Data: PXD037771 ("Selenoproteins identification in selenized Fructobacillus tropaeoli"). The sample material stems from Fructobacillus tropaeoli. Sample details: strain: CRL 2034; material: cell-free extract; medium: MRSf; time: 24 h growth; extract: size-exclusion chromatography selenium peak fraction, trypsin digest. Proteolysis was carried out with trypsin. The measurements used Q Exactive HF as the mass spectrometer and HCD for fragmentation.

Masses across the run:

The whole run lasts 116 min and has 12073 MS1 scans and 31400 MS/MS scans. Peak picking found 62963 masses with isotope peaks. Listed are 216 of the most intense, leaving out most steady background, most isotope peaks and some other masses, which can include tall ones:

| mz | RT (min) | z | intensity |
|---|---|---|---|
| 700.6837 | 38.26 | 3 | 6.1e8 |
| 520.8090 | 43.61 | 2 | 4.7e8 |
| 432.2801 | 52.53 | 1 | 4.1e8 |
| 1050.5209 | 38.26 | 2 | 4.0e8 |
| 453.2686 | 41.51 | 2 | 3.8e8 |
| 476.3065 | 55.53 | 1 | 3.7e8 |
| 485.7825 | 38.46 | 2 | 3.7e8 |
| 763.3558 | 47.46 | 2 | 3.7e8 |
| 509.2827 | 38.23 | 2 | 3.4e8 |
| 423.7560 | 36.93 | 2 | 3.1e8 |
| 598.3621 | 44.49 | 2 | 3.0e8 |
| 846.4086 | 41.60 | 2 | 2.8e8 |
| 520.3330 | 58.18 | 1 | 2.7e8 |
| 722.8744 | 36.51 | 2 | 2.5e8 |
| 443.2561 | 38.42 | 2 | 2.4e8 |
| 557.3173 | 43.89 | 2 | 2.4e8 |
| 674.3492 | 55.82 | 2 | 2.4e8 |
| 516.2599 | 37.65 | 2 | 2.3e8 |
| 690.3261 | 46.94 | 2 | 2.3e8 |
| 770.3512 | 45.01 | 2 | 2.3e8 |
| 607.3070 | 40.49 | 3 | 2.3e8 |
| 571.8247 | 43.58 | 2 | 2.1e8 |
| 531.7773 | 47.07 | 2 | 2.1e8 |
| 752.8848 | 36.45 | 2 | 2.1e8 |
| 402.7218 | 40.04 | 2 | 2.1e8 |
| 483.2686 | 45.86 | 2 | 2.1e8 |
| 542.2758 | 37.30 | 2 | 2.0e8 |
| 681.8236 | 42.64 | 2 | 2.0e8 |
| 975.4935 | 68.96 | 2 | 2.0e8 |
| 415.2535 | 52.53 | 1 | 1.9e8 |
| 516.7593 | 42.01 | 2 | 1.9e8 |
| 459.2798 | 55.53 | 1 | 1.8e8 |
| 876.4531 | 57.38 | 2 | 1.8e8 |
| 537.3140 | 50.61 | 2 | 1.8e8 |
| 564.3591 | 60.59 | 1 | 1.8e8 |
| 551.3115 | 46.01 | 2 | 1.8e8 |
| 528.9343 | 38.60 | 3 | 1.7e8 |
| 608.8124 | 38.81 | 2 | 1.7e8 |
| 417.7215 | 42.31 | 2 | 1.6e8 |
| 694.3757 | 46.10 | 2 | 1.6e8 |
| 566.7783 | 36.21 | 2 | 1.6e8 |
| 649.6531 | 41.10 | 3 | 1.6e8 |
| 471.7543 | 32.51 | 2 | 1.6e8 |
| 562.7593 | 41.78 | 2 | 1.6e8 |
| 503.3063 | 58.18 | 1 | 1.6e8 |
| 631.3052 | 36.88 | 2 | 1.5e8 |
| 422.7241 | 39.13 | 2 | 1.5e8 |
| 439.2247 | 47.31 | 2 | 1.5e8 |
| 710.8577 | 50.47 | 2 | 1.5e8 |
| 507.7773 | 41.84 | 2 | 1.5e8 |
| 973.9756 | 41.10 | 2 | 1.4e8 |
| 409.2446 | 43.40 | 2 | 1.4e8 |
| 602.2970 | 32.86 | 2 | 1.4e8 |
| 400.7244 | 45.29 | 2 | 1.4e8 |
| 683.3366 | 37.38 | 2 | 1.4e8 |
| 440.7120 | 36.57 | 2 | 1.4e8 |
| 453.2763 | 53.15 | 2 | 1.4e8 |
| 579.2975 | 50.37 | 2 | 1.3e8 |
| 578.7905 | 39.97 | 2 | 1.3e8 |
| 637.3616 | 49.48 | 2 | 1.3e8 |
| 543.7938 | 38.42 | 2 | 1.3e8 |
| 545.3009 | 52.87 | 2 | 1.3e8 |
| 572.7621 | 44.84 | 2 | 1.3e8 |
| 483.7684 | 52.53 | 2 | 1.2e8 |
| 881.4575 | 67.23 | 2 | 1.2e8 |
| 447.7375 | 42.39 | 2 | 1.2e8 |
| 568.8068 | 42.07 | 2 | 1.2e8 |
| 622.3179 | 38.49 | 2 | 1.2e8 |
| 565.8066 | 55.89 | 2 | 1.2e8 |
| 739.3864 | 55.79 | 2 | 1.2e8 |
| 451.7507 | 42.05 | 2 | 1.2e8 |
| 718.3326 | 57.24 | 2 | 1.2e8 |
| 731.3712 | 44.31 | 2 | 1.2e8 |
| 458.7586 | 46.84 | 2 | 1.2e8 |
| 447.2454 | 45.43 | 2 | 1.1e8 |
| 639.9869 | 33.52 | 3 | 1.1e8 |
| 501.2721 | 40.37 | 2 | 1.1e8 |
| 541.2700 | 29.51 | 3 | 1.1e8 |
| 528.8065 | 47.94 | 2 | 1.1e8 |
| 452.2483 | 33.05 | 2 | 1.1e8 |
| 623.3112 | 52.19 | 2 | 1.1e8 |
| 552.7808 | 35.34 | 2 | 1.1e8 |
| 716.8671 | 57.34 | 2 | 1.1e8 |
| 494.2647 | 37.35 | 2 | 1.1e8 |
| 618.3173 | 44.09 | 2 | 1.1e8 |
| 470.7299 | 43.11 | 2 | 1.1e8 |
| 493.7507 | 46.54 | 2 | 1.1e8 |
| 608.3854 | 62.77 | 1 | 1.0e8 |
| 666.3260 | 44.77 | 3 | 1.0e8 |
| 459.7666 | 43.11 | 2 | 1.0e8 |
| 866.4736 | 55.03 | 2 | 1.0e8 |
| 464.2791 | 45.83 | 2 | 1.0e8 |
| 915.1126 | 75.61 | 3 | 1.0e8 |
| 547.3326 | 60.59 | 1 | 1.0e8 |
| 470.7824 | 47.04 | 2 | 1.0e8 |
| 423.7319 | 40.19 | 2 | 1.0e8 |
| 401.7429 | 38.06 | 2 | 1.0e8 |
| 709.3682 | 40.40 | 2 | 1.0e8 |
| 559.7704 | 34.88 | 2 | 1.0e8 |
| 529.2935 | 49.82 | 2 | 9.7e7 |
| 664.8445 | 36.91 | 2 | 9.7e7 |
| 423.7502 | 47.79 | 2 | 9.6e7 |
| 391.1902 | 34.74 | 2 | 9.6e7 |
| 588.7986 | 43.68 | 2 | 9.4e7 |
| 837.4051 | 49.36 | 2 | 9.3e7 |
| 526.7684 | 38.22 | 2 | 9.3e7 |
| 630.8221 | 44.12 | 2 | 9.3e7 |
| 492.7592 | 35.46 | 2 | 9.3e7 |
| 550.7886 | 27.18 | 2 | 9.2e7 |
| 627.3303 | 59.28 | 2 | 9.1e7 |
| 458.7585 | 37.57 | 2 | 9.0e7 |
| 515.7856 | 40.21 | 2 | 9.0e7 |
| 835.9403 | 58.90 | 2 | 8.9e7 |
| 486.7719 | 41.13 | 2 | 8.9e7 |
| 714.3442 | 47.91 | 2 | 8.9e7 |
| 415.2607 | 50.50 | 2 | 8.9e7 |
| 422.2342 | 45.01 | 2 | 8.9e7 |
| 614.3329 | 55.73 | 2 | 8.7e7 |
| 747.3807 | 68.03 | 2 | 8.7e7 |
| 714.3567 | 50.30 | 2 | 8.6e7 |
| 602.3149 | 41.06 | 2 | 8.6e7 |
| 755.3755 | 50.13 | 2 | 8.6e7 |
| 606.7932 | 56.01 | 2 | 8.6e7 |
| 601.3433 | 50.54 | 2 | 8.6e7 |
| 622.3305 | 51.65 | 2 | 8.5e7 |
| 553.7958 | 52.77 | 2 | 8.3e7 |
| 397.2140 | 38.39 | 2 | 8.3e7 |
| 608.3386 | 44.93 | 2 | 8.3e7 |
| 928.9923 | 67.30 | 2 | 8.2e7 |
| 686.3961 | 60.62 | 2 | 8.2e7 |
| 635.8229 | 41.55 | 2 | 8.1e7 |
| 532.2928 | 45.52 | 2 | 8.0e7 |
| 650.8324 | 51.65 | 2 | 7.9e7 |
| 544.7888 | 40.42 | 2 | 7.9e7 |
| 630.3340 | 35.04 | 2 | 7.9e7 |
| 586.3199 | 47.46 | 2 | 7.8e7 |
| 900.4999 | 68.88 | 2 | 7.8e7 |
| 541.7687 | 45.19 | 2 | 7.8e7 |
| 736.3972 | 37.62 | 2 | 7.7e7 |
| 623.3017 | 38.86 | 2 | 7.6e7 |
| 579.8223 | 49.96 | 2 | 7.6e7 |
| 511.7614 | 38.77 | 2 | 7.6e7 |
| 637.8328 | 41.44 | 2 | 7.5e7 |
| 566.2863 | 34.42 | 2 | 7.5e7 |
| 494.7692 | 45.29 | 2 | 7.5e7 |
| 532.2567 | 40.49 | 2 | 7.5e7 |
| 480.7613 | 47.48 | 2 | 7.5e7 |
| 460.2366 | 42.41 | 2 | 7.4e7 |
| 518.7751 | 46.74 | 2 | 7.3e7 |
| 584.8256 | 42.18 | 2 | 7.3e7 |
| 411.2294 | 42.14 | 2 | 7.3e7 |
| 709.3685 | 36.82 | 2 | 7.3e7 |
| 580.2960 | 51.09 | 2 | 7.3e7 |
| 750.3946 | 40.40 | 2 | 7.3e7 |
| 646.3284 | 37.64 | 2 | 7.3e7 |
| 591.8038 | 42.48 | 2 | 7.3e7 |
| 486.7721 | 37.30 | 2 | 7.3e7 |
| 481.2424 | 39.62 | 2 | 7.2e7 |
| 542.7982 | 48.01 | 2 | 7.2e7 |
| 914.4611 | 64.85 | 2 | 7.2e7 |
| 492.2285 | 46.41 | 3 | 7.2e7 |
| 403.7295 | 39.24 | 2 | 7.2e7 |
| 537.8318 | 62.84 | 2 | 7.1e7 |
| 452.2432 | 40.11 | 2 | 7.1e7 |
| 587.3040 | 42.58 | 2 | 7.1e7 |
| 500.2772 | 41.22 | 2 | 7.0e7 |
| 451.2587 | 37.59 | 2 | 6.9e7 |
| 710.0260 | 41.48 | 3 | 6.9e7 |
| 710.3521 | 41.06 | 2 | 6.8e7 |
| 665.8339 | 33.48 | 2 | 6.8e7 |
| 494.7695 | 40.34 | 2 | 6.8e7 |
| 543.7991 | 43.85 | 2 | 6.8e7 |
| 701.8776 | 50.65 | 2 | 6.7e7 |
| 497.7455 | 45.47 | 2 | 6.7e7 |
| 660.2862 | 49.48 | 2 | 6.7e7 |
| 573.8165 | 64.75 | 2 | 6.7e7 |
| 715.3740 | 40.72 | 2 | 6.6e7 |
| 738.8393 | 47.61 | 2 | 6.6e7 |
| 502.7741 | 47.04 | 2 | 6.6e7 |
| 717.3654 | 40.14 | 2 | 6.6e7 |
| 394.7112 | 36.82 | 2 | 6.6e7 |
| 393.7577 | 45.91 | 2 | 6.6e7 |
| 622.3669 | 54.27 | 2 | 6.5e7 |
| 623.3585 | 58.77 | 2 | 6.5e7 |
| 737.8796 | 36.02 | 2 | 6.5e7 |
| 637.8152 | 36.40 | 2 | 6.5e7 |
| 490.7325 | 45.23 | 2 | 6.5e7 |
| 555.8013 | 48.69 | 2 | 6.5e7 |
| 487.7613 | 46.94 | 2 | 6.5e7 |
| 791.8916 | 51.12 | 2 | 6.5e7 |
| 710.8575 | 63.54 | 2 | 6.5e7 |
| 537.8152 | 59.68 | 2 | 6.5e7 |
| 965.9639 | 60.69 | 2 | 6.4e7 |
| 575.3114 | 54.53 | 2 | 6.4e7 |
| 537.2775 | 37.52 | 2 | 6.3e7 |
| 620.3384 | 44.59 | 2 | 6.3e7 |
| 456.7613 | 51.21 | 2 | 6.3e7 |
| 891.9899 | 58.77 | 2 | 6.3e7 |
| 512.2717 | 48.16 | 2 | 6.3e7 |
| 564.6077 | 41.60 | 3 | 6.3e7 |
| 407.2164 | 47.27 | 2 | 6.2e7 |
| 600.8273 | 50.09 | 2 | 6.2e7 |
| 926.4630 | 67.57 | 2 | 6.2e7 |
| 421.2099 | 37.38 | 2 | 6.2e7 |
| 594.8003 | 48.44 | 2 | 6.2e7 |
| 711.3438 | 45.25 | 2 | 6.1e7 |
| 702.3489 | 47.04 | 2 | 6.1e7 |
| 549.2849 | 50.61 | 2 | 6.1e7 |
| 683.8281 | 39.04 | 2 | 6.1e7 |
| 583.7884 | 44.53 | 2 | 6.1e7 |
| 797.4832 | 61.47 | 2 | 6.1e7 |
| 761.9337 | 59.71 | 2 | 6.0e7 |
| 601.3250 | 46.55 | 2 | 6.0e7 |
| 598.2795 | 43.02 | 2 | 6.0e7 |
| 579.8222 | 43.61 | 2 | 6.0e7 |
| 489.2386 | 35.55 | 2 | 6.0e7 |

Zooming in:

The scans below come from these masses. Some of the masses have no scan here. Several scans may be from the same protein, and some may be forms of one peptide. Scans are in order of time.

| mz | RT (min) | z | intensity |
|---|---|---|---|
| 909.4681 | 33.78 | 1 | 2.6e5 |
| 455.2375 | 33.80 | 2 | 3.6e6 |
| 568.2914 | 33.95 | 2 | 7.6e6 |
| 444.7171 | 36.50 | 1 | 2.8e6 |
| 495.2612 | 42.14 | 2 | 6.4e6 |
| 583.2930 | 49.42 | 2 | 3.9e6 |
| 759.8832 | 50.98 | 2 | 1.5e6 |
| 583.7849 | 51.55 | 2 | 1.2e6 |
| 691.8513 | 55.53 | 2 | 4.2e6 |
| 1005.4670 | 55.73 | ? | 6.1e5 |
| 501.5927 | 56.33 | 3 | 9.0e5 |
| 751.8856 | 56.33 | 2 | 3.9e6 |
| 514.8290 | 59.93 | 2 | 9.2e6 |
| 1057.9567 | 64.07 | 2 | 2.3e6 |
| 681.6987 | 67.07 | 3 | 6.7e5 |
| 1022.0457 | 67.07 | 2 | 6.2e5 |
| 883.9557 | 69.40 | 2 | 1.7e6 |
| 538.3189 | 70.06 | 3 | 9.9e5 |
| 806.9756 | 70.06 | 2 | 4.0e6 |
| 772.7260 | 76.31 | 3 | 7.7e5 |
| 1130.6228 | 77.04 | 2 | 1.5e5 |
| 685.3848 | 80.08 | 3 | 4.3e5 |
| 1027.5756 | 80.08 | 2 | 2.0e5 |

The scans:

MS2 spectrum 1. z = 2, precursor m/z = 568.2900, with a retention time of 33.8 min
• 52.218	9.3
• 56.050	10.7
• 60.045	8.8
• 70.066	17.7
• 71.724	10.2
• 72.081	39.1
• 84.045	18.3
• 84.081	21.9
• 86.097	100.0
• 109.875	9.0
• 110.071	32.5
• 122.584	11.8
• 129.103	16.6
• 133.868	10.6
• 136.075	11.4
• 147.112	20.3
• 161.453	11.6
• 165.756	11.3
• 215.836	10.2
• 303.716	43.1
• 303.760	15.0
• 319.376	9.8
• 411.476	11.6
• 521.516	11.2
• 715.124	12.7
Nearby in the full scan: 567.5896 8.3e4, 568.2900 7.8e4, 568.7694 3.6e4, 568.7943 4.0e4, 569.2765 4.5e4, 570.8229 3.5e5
Sequence: not identified

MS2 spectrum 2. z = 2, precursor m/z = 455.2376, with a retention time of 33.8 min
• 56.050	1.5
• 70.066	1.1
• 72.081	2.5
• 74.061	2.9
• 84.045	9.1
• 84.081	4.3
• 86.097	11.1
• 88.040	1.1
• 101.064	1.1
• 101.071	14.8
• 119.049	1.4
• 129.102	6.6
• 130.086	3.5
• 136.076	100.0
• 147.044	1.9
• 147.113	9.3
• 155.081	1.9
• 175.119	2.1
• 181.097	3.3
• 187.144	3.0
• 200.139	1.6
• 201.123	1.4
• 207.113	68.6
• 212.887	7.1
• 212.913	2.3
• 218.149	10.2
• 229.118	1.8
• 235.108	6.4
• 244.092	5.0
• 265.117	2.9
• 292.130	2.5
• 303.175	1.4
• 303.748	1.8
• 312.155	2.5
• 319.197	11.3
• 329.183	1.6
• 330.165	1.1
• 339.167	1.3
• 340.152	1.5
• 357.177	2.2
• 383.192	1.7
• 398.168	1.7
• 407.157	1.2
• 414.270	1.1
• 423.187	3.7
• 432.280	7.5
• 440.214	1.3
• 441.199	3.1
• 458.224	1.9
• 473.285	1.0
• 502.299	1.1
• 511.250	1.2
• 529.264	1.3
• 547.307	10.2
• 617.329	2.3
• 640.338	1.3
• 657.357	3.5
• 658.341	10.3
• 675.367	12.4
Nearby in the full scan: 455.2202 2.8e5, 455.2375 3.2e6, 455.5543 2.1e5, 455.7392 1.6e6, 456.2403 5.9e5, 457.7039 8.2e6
Sequence: AYQDLTAK
Assignment confidence: 99%
Fragment ions:
y1 147.11
y2 218.15
y3 319.20
y4 432.28
y5 547.31
y6 675.37
b2 235.11
y1-H2O 129.10
y1-NH3 130.09
y2-H2O 200.14
y2-NH3 201.12
y4-H2O 414.27
y6-H2O 657.36
y6-NH3 658.34
y6-H2O^2 329.18
a2 207.11
internal-DL 229.12
internal-QD 244.09
internal-YQ 292.13
internal-DLT-H2O 312.16
internal-DLT 330.17
internal-QDL 357.18
internal-YQD 407.16
internal-QDLT 458.22
imm. T 74.06
imm. Q-NH3 84.05
imm. K-NH3 84.08
imm. L/I 86.10
imm. D 88.04
imm. Q 101.07
imm. Y 136.08

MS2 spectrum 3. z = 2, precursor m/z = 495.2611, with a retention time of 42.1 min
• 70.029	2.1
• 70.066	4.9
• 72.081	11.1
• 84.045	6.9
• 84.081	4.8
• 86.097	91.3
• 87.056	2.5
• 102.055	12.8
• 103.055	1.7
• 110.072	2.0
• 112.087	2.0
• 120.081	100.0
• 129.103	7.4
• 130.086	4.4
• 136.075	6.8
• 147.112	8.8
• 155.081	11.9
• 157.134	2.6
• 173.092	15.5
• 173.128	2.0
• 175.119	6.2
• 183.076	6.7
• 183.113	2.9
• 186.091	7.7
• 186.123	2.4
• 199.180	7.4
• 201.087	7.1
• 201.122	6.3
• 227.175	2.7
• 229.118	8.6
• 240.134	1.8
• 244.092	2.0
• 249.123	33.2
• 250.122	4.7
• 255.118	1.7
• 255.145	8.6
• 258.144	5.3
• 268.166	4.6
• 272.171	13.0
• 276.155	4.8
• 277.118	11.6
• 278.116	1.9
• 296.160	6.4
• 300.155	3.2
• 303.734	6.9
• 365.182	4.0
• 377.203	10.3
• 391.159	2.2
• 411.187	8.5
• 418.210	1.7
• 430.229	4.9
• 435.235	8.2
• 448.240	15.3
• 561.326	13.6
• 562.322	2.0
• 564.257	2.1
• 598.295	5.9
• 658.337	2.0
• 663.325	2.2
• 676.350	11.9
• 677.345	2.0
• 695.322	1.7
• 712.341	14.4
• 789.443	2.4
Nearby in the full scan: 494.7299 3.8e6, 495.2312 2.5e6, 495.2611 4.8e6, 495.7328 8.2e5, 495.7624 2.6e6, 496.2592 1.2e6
Sequence: EALDLATEK
Assignment confidence: 99%
Fragment ions:
y1 147.11
y2 276.16
y3 377.20
y4 448.24
y5 561.33
y6 676.35
b2 201.09
y1-H2O 129.10
y1-NH3 130.09
y2-H2O 258.14
y4-H2O 430.23
y6-H2O 658.34
b2-H2O 183.08
b3-H2O 296.16
b4-H2O 411.19
a1 102.06
a2 173.09
internal-ALD 300.16
imm. E-H2O 84.05
imm. K-NH3 84.08
imm. L/I 86.10

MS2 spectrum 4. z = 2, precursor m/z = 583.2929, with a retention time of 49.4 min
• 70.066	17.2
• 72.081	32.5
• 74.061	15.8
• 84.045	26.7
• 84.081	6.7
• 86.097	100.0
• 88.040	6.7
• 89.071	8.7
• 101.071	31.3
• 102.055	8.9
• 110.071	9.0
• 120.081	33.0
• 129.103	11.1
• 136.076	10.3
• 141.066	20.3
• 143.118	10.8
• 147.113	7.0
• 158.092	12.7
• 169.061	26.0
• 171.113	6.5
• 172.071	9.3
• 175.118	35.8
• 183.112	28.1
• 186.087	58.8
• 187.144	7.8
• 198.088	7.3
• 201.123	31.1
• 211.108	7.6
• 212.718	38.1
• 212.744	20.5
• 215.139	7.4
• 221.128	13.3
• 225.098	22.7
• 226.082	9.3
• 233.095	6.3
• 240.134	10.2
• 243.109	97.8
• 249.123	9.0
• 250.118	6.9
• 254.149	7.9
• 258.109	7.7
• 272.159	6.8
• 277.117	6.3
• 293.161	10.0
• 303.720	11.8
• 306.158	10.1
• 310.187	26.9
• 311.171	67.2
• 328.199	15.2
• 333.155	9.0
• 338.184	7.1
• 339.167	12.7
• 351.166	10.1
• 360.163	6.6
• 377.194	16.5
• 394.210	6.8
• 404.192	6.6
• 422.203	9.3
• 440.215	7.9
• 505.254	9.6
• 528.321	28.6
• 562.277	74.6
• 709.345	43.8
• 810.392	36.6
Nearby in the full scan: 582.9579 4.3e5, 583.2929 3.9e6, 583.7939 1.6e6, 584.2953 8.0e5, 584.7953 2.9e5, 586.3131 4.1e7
Sequence: ANGLTFGQAMR
Assignment confidence: 99%
Fragment ions:
y1 175.12
y2 306.16
y3 377.19
y4 505.25
y5 562.28
y6 709.35
y7 810.39
b2 186.09
b3 243.11
b2-NH3 169.06
b3-H2O 225.10
b3-NH3 226.08
b4-H2O 338.18
b4-NH3 339.17
b5-NH3 440.22
a2 158.09
internal-GL-CO 143.12
internal-GL 171.11
internal-NG 172.07
internal-LT-CO 187.14
internal-LT 215.14
internal-TF-CO 221.13
internal-TF 249.12
internal-GLT-H2O 254.15
internal-GLT 272.16
internal-FGQ 333.16
internal-FGQA 404.19
imm. T 74.06
imm. Q-NH3 84.05
imm. L/I 86.10
imm. Q 101.07
imm. F 120.08

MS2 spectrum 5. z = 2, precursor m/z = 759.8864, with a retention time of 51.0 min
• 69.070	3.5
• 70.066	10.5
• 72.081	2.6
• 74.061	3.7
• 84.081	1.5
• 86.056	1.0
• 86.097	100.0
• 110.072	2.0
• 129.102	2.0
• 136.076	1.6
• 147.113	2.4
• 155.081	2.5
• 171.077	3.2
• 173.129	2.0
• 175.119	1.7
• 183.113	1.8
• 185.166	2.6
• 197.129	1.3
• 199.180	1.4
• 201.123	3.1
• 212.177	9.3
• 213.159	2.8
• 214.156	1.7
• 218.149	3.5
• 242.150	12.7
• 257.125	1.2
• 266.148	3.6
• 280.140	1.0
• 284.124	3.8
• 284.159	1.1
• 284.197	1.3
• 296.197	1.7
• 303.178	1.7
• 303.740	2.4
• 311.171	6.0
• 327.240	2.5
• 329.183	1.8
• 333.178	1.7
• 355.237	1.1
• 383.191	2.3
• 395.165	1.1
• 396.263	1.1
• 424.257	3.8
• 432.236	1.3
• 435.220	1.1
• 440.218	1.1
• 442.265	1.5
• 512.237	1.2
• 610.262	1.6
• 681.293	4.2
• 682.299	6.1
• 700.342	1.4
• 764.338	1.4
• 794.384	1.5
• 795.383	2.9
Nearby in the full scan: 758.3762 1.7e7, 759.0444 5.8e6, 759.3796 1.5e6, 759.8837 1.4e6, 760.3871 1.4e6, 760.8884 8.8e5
Sequence: AGILSIEAGQM(+15.99)EGAR
Assignment confidence: 90%
Fragment ions:
y1 175.12
y3 303.18
y7 764.34
b3 242.15
b4 355.24
b5 442.27
y7-CH4SO 700.34
b5-H2O 424.26
a3 214.16
a4 327.24
internal-LS-CO 173.13
internal-LS-H2O 183.11
internal-LS 201.12
internal-AGQ 257.13
internal-GIL 284.20
imm. L/I 86.10

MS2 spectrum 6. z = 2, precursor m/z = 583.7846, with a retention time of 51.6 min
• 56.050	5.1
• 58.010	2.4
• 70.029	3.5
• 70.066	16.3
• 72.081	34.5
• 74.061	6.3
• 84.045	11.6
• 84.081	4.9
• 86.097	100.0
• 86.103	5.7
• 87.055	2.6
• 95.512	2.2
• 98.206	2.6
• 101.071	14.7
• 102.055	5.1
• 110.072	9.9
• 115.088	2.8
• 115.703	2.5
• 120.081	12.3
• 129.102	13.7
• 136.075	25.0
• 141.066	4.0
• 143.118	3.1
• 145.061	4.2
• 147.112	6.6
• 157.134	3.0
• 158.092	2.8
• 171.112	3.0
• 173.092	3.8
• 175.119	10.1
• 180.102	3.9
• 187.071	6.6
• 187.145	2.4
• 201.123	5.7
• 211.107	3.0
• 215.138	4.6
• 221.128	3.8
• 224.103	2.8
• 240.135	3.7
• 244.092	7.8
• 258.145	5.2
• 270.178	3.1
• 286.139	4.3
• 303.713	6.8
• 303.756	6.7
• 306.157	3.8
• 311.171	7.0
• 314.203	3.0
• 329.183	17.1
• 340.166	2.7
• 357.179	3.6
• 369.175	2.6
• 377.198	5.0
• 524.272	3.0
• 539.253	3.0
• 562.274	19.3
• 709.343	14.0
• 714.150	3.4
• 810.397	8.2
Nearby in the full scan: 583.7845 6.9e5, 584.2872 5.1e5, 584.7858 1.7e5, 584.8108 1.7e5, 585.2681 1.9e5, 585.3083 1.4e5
Compared with scan 4, this peptide measures about 0.98 Da heavier. Shared peaks include that scan's y1, y2, y3, y5, y6 and y7. Moved by the same mass: that scan's b2 to 187.07, b3 to 244.09.
Sequence: AN(+0.98)GLTFGQAMR
Assignment confidence: 98%
Fragment ions:
y1 175.12
y2 306.16
y3 377.20
y5 562.27
y6 709.34
y7 810.40
b2 187.07
b3 244.09
b4 357.18
y1-NH3 158.09
y10-H2O^2 539.25
a4 329.18
internal-GL-CO 143.12
internal-GL 171.11
internal-LT-CO 187.15
internal-LT 215.14
internal-N(+0.98)GL 286.14
imm. T 74.06
imm. Q-NH3 84.05
imm. L/I 86.10
imm. Q 101.07
imm. F 120.08

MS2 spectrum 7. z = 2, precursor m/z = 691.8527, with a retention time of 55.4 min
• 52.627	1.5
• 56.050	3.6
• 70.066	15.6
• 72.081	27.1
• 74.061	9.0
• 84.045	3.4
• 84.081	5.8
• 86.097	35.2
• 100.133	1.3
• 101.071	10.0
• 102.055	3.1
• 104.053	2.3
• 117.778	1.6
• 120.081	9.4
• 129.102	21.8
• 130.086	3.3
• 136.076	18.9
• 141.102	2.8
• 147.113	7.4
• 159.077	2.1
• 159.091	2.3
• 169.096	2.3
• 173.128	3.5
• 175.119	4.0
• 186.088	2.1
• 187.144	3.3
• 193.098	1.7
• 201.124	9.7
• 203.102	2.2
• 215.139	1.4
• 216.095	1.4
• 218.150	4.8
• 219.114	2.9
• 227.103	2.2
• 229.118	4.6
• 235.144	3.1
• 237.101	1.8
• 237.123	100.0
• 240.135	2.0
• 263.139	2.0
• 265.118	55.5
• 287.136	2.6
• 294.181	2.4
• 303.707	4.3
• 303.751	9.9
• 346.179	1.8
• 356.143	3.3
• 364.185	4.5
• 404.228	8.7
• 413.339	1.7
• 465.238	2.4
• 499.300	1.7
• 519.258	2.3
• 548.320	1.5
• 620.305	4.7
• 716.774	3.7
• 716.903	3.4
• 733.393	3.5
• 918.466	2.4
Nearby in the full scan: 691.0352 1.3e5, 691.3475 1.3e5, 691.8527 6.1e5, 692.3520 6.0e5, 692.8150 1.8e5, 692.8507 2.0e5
Sequence: TYVTGQLTDWAK
Assignment confidence: 99%
Fragment ions:
y1 147.11
y2 218.15
y3 404.23
y4 519.26
y5 620.31
y6 733.39
y8 918.47
b2 265.12
b3 364.19
b4 465.24
y1-H2O 129.10
y1-NH3 130.09
y2-NH3 201.12
b3-H2O 346.18
a1 74.06
a2 237.12
internal-TG 159.08
internal-GQ 186.09
internal-LT-CO 187.14
internal-LT 215.14
internal-YV-CO 235.14
internal-YV 263.14
internal-TGQ 287.14
imm. V 72.08
imm. Q-NH3 84.05
imm. K-NH3 84.08
imm. L/I 86.10
imm. Q 101.07
imm. Y 136.08
imm. W 159.09

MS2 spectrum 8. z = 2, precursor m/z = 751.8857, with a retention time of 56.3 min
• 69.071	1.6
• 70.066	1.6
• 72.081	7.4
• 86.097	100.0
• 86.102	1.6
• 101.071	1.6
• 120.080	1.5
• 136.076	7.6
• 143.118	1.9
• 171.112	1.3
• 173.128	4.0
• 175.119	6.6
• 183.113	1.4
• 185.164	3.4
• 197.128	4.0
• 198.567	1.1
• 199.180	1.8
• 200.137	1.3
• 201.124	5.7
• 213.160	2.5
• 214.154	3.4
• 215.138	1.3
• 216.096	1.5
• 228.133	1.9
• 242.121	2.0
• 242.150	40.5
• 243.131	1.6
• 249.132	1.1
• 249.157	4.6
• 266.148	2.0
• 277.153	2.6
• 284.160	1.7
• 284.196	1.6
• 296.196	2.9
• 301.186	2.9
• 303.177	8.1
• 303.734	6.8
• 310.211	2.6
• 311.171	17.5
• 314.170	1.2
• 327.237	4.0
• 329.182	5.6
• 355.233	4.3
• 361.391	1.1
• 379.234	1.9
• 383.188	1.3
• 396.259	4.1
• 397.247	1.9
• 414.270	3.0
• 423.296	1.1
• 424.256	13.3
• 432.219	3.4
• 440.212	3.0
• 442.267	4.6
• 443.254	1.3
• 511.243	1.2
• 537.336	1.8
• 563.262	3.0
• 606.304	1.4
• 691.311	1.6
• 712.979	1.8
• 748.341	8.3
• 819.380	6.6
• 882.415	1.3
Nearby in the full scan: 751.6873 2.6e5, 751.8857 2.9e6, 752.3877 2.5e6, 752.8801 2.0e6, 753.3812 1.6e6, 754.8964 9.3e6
Against scan 5, this peptide measures about 16.00 Da lighter. The peaks in common include that scan's b3, b4, b5, y1 and y3. Shifted by that mass: scan 5's y7 to 748.34.
Sequence: AGILSIEAGQMEGAR
Assignment confidence: 99%
Fragment ions:
y1 175.12
y3 303.18
y4 432.22
y5 563.26
y6 691.31
y7 748.34
y8 819.38
b3 242.15
b4 355.23
b5 442.27
b5-H2O 424.26
b6-H2O 537.34
a2 101.07
a3 214.15
a4 327.24
a5 414.27
internal-GI-CO 143.12
internal-GI 171.11
internal-LS-CO 173.13
internal-LS-H2O 183.11
internal-LS 201.12
internal-IE-CO 215.14
internal-IE 243.13
internal-GIL 284.20
internal-IEA 314.17
imm. L/I 86.10

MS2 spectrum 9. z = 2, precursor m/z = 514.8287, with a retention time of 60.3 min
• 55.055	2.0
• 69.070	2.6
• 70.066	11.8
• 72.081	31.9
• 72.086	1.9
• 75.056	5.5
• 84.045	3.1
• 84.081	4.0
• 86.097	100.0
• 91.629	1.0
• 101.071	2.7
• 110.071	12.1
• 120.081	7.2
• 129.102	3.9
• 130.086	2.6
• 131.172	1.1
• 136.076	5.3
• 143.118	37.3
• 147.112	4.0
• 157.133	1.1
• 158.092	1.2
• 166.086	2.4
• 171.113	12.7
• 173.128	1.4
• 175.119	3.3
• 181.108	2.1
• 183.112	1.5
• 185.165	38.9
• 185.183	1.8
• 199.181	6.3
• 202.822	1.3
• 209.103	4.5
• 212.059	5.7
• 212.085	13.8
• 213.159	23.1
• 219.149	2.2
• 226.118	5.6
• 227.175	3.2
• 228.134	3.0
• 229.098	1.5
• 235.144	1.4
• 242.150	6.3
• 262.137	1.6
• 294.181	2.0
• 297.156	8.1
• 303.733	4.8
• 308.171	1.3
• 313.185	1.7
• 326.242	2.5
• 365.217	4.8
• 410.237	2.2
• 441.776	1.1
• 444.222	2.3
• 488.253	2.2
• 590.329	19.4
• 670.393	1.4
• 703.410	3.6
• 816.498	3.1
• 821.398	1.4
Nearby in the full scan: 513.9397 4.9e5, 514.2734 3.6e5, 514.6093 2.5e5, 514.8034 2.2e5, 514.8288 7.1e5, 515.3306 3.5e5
Sequence: VIILPQAFK
Assignment confidence: 99%
Fragment ions:
y1 147.11
y2 294.18
y3 365.22
y5 590.33
y6 703.41
y7 816.50
b2 213.16
b3 326.24
y1-H2O 129.10
y1-NH3 130.09
a2 185.17
internal-II-CO 199.18
internal-PQ 226.12
internal-II 227.18
internal-PQA 297.16
internal-LPQA 410.24
internal-PQAF 444.22
imm. P 70.07
imm. V 72.08
imm. Q-NH3 84.05
imm. K-NH3 84.08
imm. L/I 86.10
imm. Q 101.07
imm. F 120.08

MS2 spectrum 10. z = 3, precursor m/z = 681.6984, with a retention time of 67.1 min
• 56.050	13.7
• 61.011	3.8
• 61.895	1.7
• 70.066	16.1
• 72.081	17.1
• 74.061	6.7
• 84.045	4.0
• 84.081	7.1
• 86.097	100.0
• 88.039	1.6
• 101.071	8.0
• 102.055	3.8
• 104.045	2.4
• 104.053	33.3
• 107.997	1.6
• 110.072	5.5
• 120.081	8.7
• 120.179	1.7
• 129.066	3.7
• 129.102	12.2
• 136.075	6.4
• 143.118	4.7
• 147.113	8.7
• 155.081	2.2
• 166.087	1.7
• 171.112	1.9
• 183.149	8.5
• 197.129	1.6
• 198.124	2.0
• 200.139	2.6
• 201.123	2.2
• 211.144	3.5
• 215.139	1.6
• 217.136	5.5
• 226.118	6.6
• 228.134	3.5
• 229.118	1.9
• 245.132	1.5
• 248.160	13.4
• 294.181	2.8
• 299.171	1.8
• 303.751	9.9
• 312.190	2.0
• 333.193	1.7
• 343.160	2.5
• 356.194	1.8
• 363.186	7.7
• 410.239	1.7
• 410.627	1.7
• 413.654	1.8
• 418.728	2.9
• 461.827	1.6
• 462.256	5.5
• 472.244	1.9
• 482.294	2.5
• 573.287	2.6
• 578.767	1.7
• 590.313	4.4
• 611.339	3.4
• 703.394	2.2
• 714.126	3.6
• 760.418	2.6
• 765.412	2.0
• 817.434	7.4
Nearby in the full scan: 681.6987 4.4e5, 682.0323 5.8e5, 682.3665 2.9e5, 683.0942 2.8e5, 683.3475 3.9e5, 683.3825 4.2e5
Sequence: GAPITGLEATAMLGGIQVDTK
Assignment confidence: 99%
Fragment ions:
y1 147.11
y1^2 74.06
y2 248.16
y3 363.19
y4 462.26
y5 590.31
y6 703.39
y7 760.42
y8 817.43
b2 129.07
b3 226.12
y1-H2O 129.10
y5-NH3 573.29
a2 101.07
a3 198.12
internal-GL-CO 143.12
internal-GL 171.11
internal-PI-CO 183.15
internal-IT-H2O 197.13
internal-QV-CO 200.14
internal-PI 211.14
internal-IT 215.14
internal-ML-CO 217.14
internal-QV 228.13
internal-ML 245.13
internal-PIT-H2O 294.18
internal-GIQ 299.17
internal-PIT 312.19
internal-QVD 343.16
internal-GGIQ 356.19
internal-PITGL 482.29
internal-PITGLE 611.34
imm. P 70.07
imm. V 72.08
imm. E-H2O 84.05
imm. K-NH3 84.08
imm. L/I 86.10
imm. D 88.04
imm. E 102.06
imm. M 104.05

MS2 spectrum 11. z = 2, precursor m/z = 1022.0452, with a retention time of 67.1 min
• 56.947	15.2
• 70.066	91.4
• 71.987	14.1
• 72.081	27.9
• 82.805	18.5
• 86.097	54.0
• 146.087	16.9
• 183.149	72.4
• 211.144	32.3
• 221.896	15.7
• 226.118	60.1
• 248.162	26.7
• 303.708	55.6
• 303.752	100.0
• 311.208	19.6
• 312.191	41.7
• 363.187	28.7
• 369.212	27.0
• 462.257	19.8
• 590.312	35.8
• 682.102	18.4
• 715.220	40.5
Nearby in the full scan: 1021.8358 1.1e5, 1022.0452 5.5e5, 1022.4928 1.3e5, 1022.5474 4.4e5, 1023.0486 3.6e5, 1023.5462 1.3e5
The same neutral mass as scan 10, in a different charge state and at about the same time. Shared peaks include that scan's b3, y2, y3, y4 and y5.
Sequence: GAPITGLEATAMLGGIQVDTK
Assignment confidence: 90%
Fragment ions:
y2 248.16
y3 363.19
y4 462.26
y5 590.31
b3 226.12
internal-PI-CO 183.15
internal-PI 211.14
internal-PIT 312.19
internal-PITG 369.21
imm. P 70.07
imm. V 72.08
imm. L/I 86.10

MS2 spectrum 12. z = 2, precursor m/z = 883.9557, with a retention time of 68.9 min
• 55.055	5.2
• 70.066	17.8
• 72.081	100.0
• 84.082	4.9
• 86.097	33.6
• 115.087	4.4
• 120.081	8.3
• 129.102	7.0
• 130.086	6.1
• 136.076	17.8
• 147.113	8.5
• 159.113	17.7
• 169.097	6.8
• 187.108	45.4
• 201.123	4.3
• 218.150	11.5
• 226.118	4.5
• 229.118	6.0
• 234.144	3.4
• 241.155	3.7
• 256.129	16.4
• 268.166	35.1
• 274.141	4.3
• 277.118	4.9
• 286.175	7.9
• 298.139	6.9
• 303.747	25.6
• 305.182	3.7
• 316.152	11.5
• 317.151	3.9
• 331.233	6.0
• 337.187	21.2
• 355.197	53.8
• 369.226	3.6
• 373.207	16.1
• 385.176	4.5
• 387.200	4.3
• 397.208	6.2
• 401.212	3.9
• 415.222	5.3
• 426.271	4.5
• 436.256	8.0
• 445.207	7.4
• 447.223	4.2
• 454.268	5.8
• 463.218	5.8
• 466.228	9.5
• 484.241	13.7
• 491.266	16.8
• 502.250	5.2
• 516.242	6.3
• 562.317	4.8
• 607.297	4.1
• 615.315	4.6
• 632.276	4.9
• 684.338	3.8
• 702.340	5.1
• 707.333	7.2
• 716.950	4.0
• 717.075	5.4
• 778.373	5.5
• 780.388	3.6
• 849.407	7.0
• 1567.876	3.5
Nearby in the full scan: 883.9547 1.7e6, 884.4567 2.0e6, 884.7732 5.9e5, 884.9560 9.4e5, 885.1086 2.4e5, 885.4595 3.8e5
Sequence: unidentified

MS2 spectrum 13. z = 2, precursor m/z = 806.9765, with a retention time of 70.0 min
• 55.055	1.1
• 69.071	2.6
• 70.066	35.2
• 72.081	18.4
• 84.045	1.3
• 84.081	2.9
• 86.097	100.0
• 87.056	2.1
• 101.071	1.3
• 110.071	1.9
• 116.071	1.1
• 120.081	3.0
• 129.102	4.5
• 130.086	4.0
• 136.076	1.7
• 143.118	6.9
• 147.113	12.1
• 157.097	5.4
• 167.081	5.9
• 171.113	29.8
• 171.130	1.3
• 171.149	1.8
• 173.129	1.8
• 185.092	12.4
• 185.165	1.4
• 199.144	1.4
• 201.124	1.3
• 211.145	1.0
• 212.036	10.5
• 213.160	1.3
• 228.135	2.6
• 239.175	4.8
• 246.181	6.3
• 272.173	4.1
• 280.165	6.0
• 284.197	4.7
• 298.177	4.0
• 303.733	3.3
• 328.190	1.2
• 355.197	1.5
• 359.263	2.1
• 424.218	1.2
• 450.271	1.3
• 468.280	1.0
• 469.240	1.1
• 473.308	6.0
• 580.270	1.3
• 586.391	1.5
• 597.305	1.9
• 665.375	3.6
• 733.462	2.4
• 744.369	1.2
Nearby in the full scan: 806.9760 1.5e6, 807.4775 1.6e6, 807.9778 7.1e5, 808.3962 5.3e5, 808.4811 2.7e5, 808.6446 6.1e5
Sequence: VAIPSLGNQFINLVK
Assignment confidence: 99%
Fragment ions:
y1 147.11
y2 246.18
y3 359.26
y4 473.31
y5 586.39
y6 733.46
y12^2 665.38
b2 171.11
b3 284.20
b5 468.28
y1-H2O 129.10
y1-NH3 130.09
b5-H2O 450.27
a2 143.12
internal-PS-CO 157.10
internal-PS-H2O 167.08
internal-SL-CO 173.13
internal-PS 185.09
internal-LV-CO 185.17
internal-SL 201.12
internal-IP 211.15
internal-LV 213.16
internal-IN 228.14
internal-IPS-H2O 280.17
internal-IPS 298.18
internal-PSLG 355.20
internal-PSLGN 469.24
imm. P 70.07
imm. V 72.08
imm. Q-NH3 84.05
imm. K-NH3 84.08
imm. L/I 86.10
imm. N 87.06
imm. Q 101.07
imm. F 120.08

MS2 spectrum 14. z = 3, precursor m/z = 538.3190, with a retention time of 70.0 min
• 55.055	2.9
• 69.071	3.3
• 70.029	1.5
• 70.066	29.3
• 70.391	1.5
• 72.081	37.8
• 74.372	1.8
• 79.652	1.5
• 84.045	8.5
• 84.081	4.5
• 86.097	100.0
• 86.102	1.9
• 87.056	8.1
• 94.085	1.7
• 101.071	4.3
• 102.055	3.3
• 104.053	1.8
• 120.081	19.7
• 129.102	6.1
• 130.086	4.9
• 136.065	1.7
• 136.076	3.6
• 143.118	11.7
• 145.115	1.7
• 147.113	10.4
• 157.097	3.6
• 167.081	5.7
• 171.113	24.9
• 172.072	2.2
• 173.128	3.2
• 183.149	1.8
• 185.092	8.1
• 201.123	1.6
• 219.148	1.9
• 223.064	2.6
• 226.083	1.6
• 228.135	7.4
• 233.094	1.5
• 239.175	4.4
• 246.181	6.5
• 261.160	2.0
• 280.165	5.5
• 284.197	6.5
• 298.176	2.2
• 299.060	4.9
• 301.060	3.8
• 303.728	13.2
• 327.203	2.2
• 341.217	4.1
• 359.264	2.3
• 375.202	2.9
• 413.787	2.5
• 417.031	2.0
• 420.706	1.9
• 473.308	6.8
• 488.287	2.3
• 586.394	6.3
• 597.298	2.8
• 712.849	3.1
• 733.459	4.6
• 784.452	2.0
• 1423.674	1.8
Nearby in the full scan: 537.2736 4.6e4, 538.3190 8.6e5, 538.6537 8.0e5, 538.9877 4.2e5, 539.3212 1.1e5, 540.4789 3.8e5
The same neutral mass as scan 13, in a different charge state and at about the same time. Recurring here: that scan's b2, b3, y1, y2, y3, y4, y5 and y6.
Sequence: VAIPSLGNQFINLVK
Assignment confidence: 99%
Fragment ions:
y1 147.11
y2 246.18
y3 359.26
y4 473.31
y5 586.39
y6 733.46
y8^2 488.29
b2 171.11
b3 284.20
y1-H2O 129.10
y1-NH3 130.09
a2 143.12
internal-PS-CO 157.10
internal-PS-H2O 167.08
internal-GN 172.07
internal-SL-CO 173.13
internal-PS 185.09
internal-SL 201.12
internal-IN 228.14
internal-FI 261.16
internal-IPS-H2O 280.17
internal-IPS 298.18
internal-NLV 327.20
internal-INL 341.22
internal-FIN 375.20
internal-PSLGNQ 597.30
imm. P 70.07
imm. V 72.08
imm. Q-NH3 84.05
imm. K-NH3 84.08
imm. L/I 86.10
imm. N 87.06
imm. Q 101.07
imm. F 120.08

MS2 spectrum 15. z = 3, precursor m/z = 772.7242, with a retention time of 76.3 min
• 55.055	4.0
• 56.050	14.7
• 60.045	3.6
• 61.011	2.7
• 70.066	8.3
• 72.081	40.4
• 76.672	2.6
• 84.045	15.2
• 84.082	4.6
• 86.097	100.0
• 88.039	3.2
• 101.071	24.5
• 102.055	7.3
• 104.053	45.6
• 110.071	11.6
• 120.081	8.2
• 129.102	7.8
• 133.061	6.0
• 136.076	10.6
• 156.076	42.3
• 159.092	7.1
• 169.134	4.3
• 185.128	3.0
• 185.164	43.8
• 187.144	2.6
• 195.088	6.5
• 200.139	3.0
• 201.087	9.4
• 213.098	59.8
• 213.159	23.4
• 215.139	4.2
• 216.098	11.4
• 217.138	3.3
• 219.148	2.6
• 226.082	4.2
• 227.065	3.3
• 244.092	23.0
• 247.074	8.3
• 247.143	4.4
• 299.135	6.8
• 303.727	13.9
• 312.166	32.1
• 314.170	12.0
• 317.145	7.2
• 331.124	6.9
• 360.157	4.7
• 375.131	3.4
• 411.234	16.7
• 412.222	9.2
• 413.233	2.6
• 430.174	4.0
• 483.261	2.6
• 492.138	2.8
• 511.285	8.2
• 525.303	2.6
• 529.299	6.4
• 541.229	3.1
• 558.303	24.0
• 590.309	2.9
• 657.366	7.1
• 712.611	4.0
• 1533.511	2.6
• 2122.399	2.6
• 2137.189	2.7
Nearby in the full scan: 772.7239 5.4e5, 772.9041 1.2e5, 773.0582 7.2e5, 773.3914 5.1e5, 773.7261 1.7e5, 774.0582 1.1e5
Sequence: VISQTIAELMDQSDQVFVVGH
Assignment confidence: 90%
Fragment ions:
y1 156.08
y2 213.10
y3 312.17
y4 411.23
y5 558.30
y6 657.37
b2 213.16
b5 529.30
y2-H2O 195.09
b5-H2O 511.29
a2 185.16
internal-IA 185.13
internal-TI-CO 187.14
internal-AE 201.09
internal-TI 215.14
internal-SQ 216.10
internal-VF-CO 219.15
internal-DQ 244.09
internal-MD 247.07
internal-VF 247.14
internal-SQT-H2O 299.14
internal-IAE 314.17
internal-SQT 317.15
internal-DQS 331.12
internal-LMD 360.16
internal-MDQ 375.13
imm. S 60.05
imm. V 72.08
imm. E-H2O 84.05
imm. L/I 86.10
imm. D 88.04
imm. Q 101.07
imm. E 102.06
imm. M 104.05
imm. H 110.07
imm. F 120.08

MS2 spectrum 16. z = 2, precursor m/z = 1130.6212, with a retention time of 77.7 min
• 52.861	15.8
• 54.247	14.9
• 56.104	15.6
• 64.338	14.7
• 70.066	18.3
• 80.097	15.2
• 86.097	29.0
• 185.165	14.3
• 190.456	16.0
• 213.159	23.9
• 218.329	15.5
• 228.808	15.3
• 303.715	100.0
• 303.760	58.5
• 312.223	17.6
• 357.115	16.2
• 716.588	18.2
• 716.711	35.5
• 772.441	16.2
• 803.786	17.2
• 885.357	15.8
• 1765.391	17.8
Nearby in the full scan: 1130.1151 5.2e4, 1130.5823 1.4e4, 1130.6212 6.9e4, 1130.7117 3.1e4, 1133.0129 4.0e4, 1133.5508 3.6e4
Sequence: unassigned

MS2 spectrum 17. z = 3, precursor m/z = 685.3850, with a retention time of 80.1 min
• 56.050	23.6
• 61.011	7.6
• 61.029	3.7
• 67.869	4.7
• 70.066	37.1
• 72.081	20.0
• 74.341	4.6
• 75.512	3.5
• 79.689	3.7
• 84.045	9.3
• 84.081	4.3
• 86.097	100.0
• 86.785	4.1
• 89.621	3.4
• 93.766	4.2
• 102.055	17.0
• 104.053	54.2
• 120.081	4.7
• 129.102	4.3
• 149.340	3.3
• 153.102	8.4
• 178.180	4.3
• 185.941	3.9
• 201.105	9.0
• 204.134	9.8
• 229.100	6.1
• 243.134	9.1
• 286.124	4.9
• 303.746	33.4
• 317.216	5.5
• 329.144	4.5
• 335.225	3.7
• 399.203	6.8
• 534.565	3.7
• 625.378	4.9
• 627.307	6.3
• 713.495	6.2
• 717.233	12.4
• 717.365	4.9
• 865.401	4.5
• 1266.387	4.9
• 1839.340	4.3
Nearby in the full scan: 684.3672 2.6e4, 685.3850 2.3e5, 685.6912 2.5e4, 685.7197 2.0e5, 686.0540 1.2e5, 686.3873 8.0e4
Sequence: LGQQEAILEMPMGIILLGK
Assignment confidence: 60%
Fragment ions:
y2 204.13
y3 317.22
y7 713.50
b6 627.31
y1-H2O 129.10
b2-H2O 153.10
internal-MP-CO 201.11
internal-MP 229.10
internal-LE 243.13
internal-PMG 286.12
internal-QEA 329.14
internal-PMGI 399.20
internal-PMGIIL 625.38
imm. P 70.07
imm. E-H2O 84.05
imm. K-NH3 84.08
imm. L/I 86.10
imm. E 102.06
imm. M 104.05

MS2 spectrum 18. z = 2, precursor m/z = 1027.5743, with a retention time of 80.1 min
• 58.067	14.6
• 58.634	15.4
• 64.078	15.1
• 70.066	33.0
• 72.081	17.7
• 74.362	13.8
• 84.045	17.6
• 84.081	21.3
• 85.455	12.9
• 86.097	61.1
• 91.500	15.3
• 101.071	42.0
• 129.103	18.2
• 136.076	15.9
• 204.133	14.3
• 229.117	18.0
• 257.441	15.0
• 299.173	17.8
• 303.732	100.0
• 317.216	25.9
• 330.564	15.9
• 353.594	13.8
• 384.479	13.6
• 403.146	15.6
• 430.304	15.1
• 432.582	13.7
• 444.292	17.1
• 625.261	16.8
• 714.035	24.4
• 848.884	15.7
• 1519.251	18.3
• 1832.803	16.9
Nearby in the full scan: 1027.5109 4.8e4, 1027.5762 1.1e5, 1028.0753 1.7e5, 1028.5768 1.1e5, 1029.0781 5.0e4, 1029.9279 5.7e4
Sequence: LGQQEAILEMPMGIILLGK
Assignment confidence: 60%
Fragment ions:
y2 204.13
y3 317.22
y4 430.30
b3 299.17
y1-H2O 129.10
imm. P 70.07
imm. E-H2O 84.05
imm. K-NH3 84.08
imm. L/I 86.10
imm. Q 101.07

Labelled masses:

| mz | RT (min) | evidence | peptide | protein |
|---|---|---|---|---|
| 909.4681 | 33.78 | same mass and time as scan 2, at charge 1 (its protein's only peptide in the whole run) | AYQDLTAK | rnc (rests on one peptide) |
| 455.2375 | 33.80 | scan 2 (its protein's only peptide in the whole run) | AYQDLTAK | rnc (rests on one peptide) |
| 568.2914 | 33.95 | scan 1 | not assigned | - |
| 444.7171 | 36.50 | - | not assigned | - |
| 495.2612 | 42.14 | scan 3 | EALDLATEK | Cyclic-di-AMP phosphodiesterase (A0A3F3H2Z5) |
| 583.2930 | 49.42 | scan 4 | ANGLTFGQAMR | ABC-type amino acid transport system, permease component (A0A3F3GZP0) |
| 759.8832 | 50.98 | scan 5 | AGILSIEAGQM(+15.99)EGAR | ABC-type amino acid transport system, permease component (A0A3F3GZP0) |
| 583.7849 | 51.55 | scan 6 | AN(+0.98)GLTFGQAMR | ABC-type amino acid transport system, permease component (A0A3F3GZP0) |
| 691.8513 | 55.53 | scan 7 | TYVTGQLTDWAK | Cyclic-di-AMP phosphodiesterase (A0A3F3H2Z5) |
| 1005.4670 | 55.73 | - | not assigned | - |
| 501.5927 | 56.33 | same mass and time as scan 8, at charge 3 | AGILSIEAGQMEGAR | ABC-type amino acid transport system, permease component (A0A3F3GZP0) |
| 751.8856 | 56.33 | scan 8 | AGILSIEAGQMEGAR | ABC-type amino acid transport system, permease component (A0A3F3GZP0) |
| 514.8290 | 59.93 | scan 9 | VIILPQAFK | ABC-type amino acid transport system, permease component (A0A3F3GZP0) |
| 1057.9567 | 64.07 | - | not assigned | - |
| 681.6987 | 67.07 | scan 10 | GAPITGLEATAMLGGIQVDTK | Cyclic-di-AMP phosphodiesterase (A0A3F3H2Z5) |
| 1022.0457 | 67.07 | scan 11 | GAPITGLEATAMLGGIQVDTK | Cyclic-di-AMP phosphodiesterase (A0A3F3H2Z5) |
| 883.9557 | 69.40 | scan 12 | not assigned | - |
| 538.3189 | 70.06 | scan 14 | VAIPSLGNQFINLVK | ABC-type amino acid transport system, permease component (A0A3F3GZP0) |
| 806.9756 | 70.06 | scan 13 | VAIPSLGNQFINLVK | ABC-type amino acid transport system, permease component (A0A3F3GZP0) |
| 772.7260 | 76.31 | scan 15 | VISQTIAELMDQSDQVFVVGH | Cyclic-di-AMP phosphodiesterase (A0A3F3H2Z5) |
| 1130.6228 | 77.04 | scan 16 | not assigned | - |
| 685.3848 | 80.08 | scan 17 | LGQQEAILEMPMGIILLGK (uncertain) | Cyclic-di-AMP phosphodiesterase (A0A3F3H2Z5), if the peptide is right |
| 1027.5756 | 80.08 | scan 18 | LGQQEAILEMPMGIILLGK (uncertain) | Cyclic-di-AMP phosphodiesterase (A0A3F3H2Z5), if the peptide is right |

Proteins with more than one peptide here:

- Scans 3, 7, 10, 11 and 15: 4 peptides of Cyclic-di-AMP phosphodiesterase (FTRO_0080370, A0A3F3H2Z5). These scans cover residues 213-224, 336-356, 424-432 and 503-523 of its 677 residues. Scans 17 and 18 may belong here too.
- Scans 4, 5, 6, 8, 9, 13 and 14: 4 peptides of ABC-type amino acid transport system, permease component (FTRO_0041750, A0A3F3GZP0). These scans cover residues 104-153 of its 213 residues.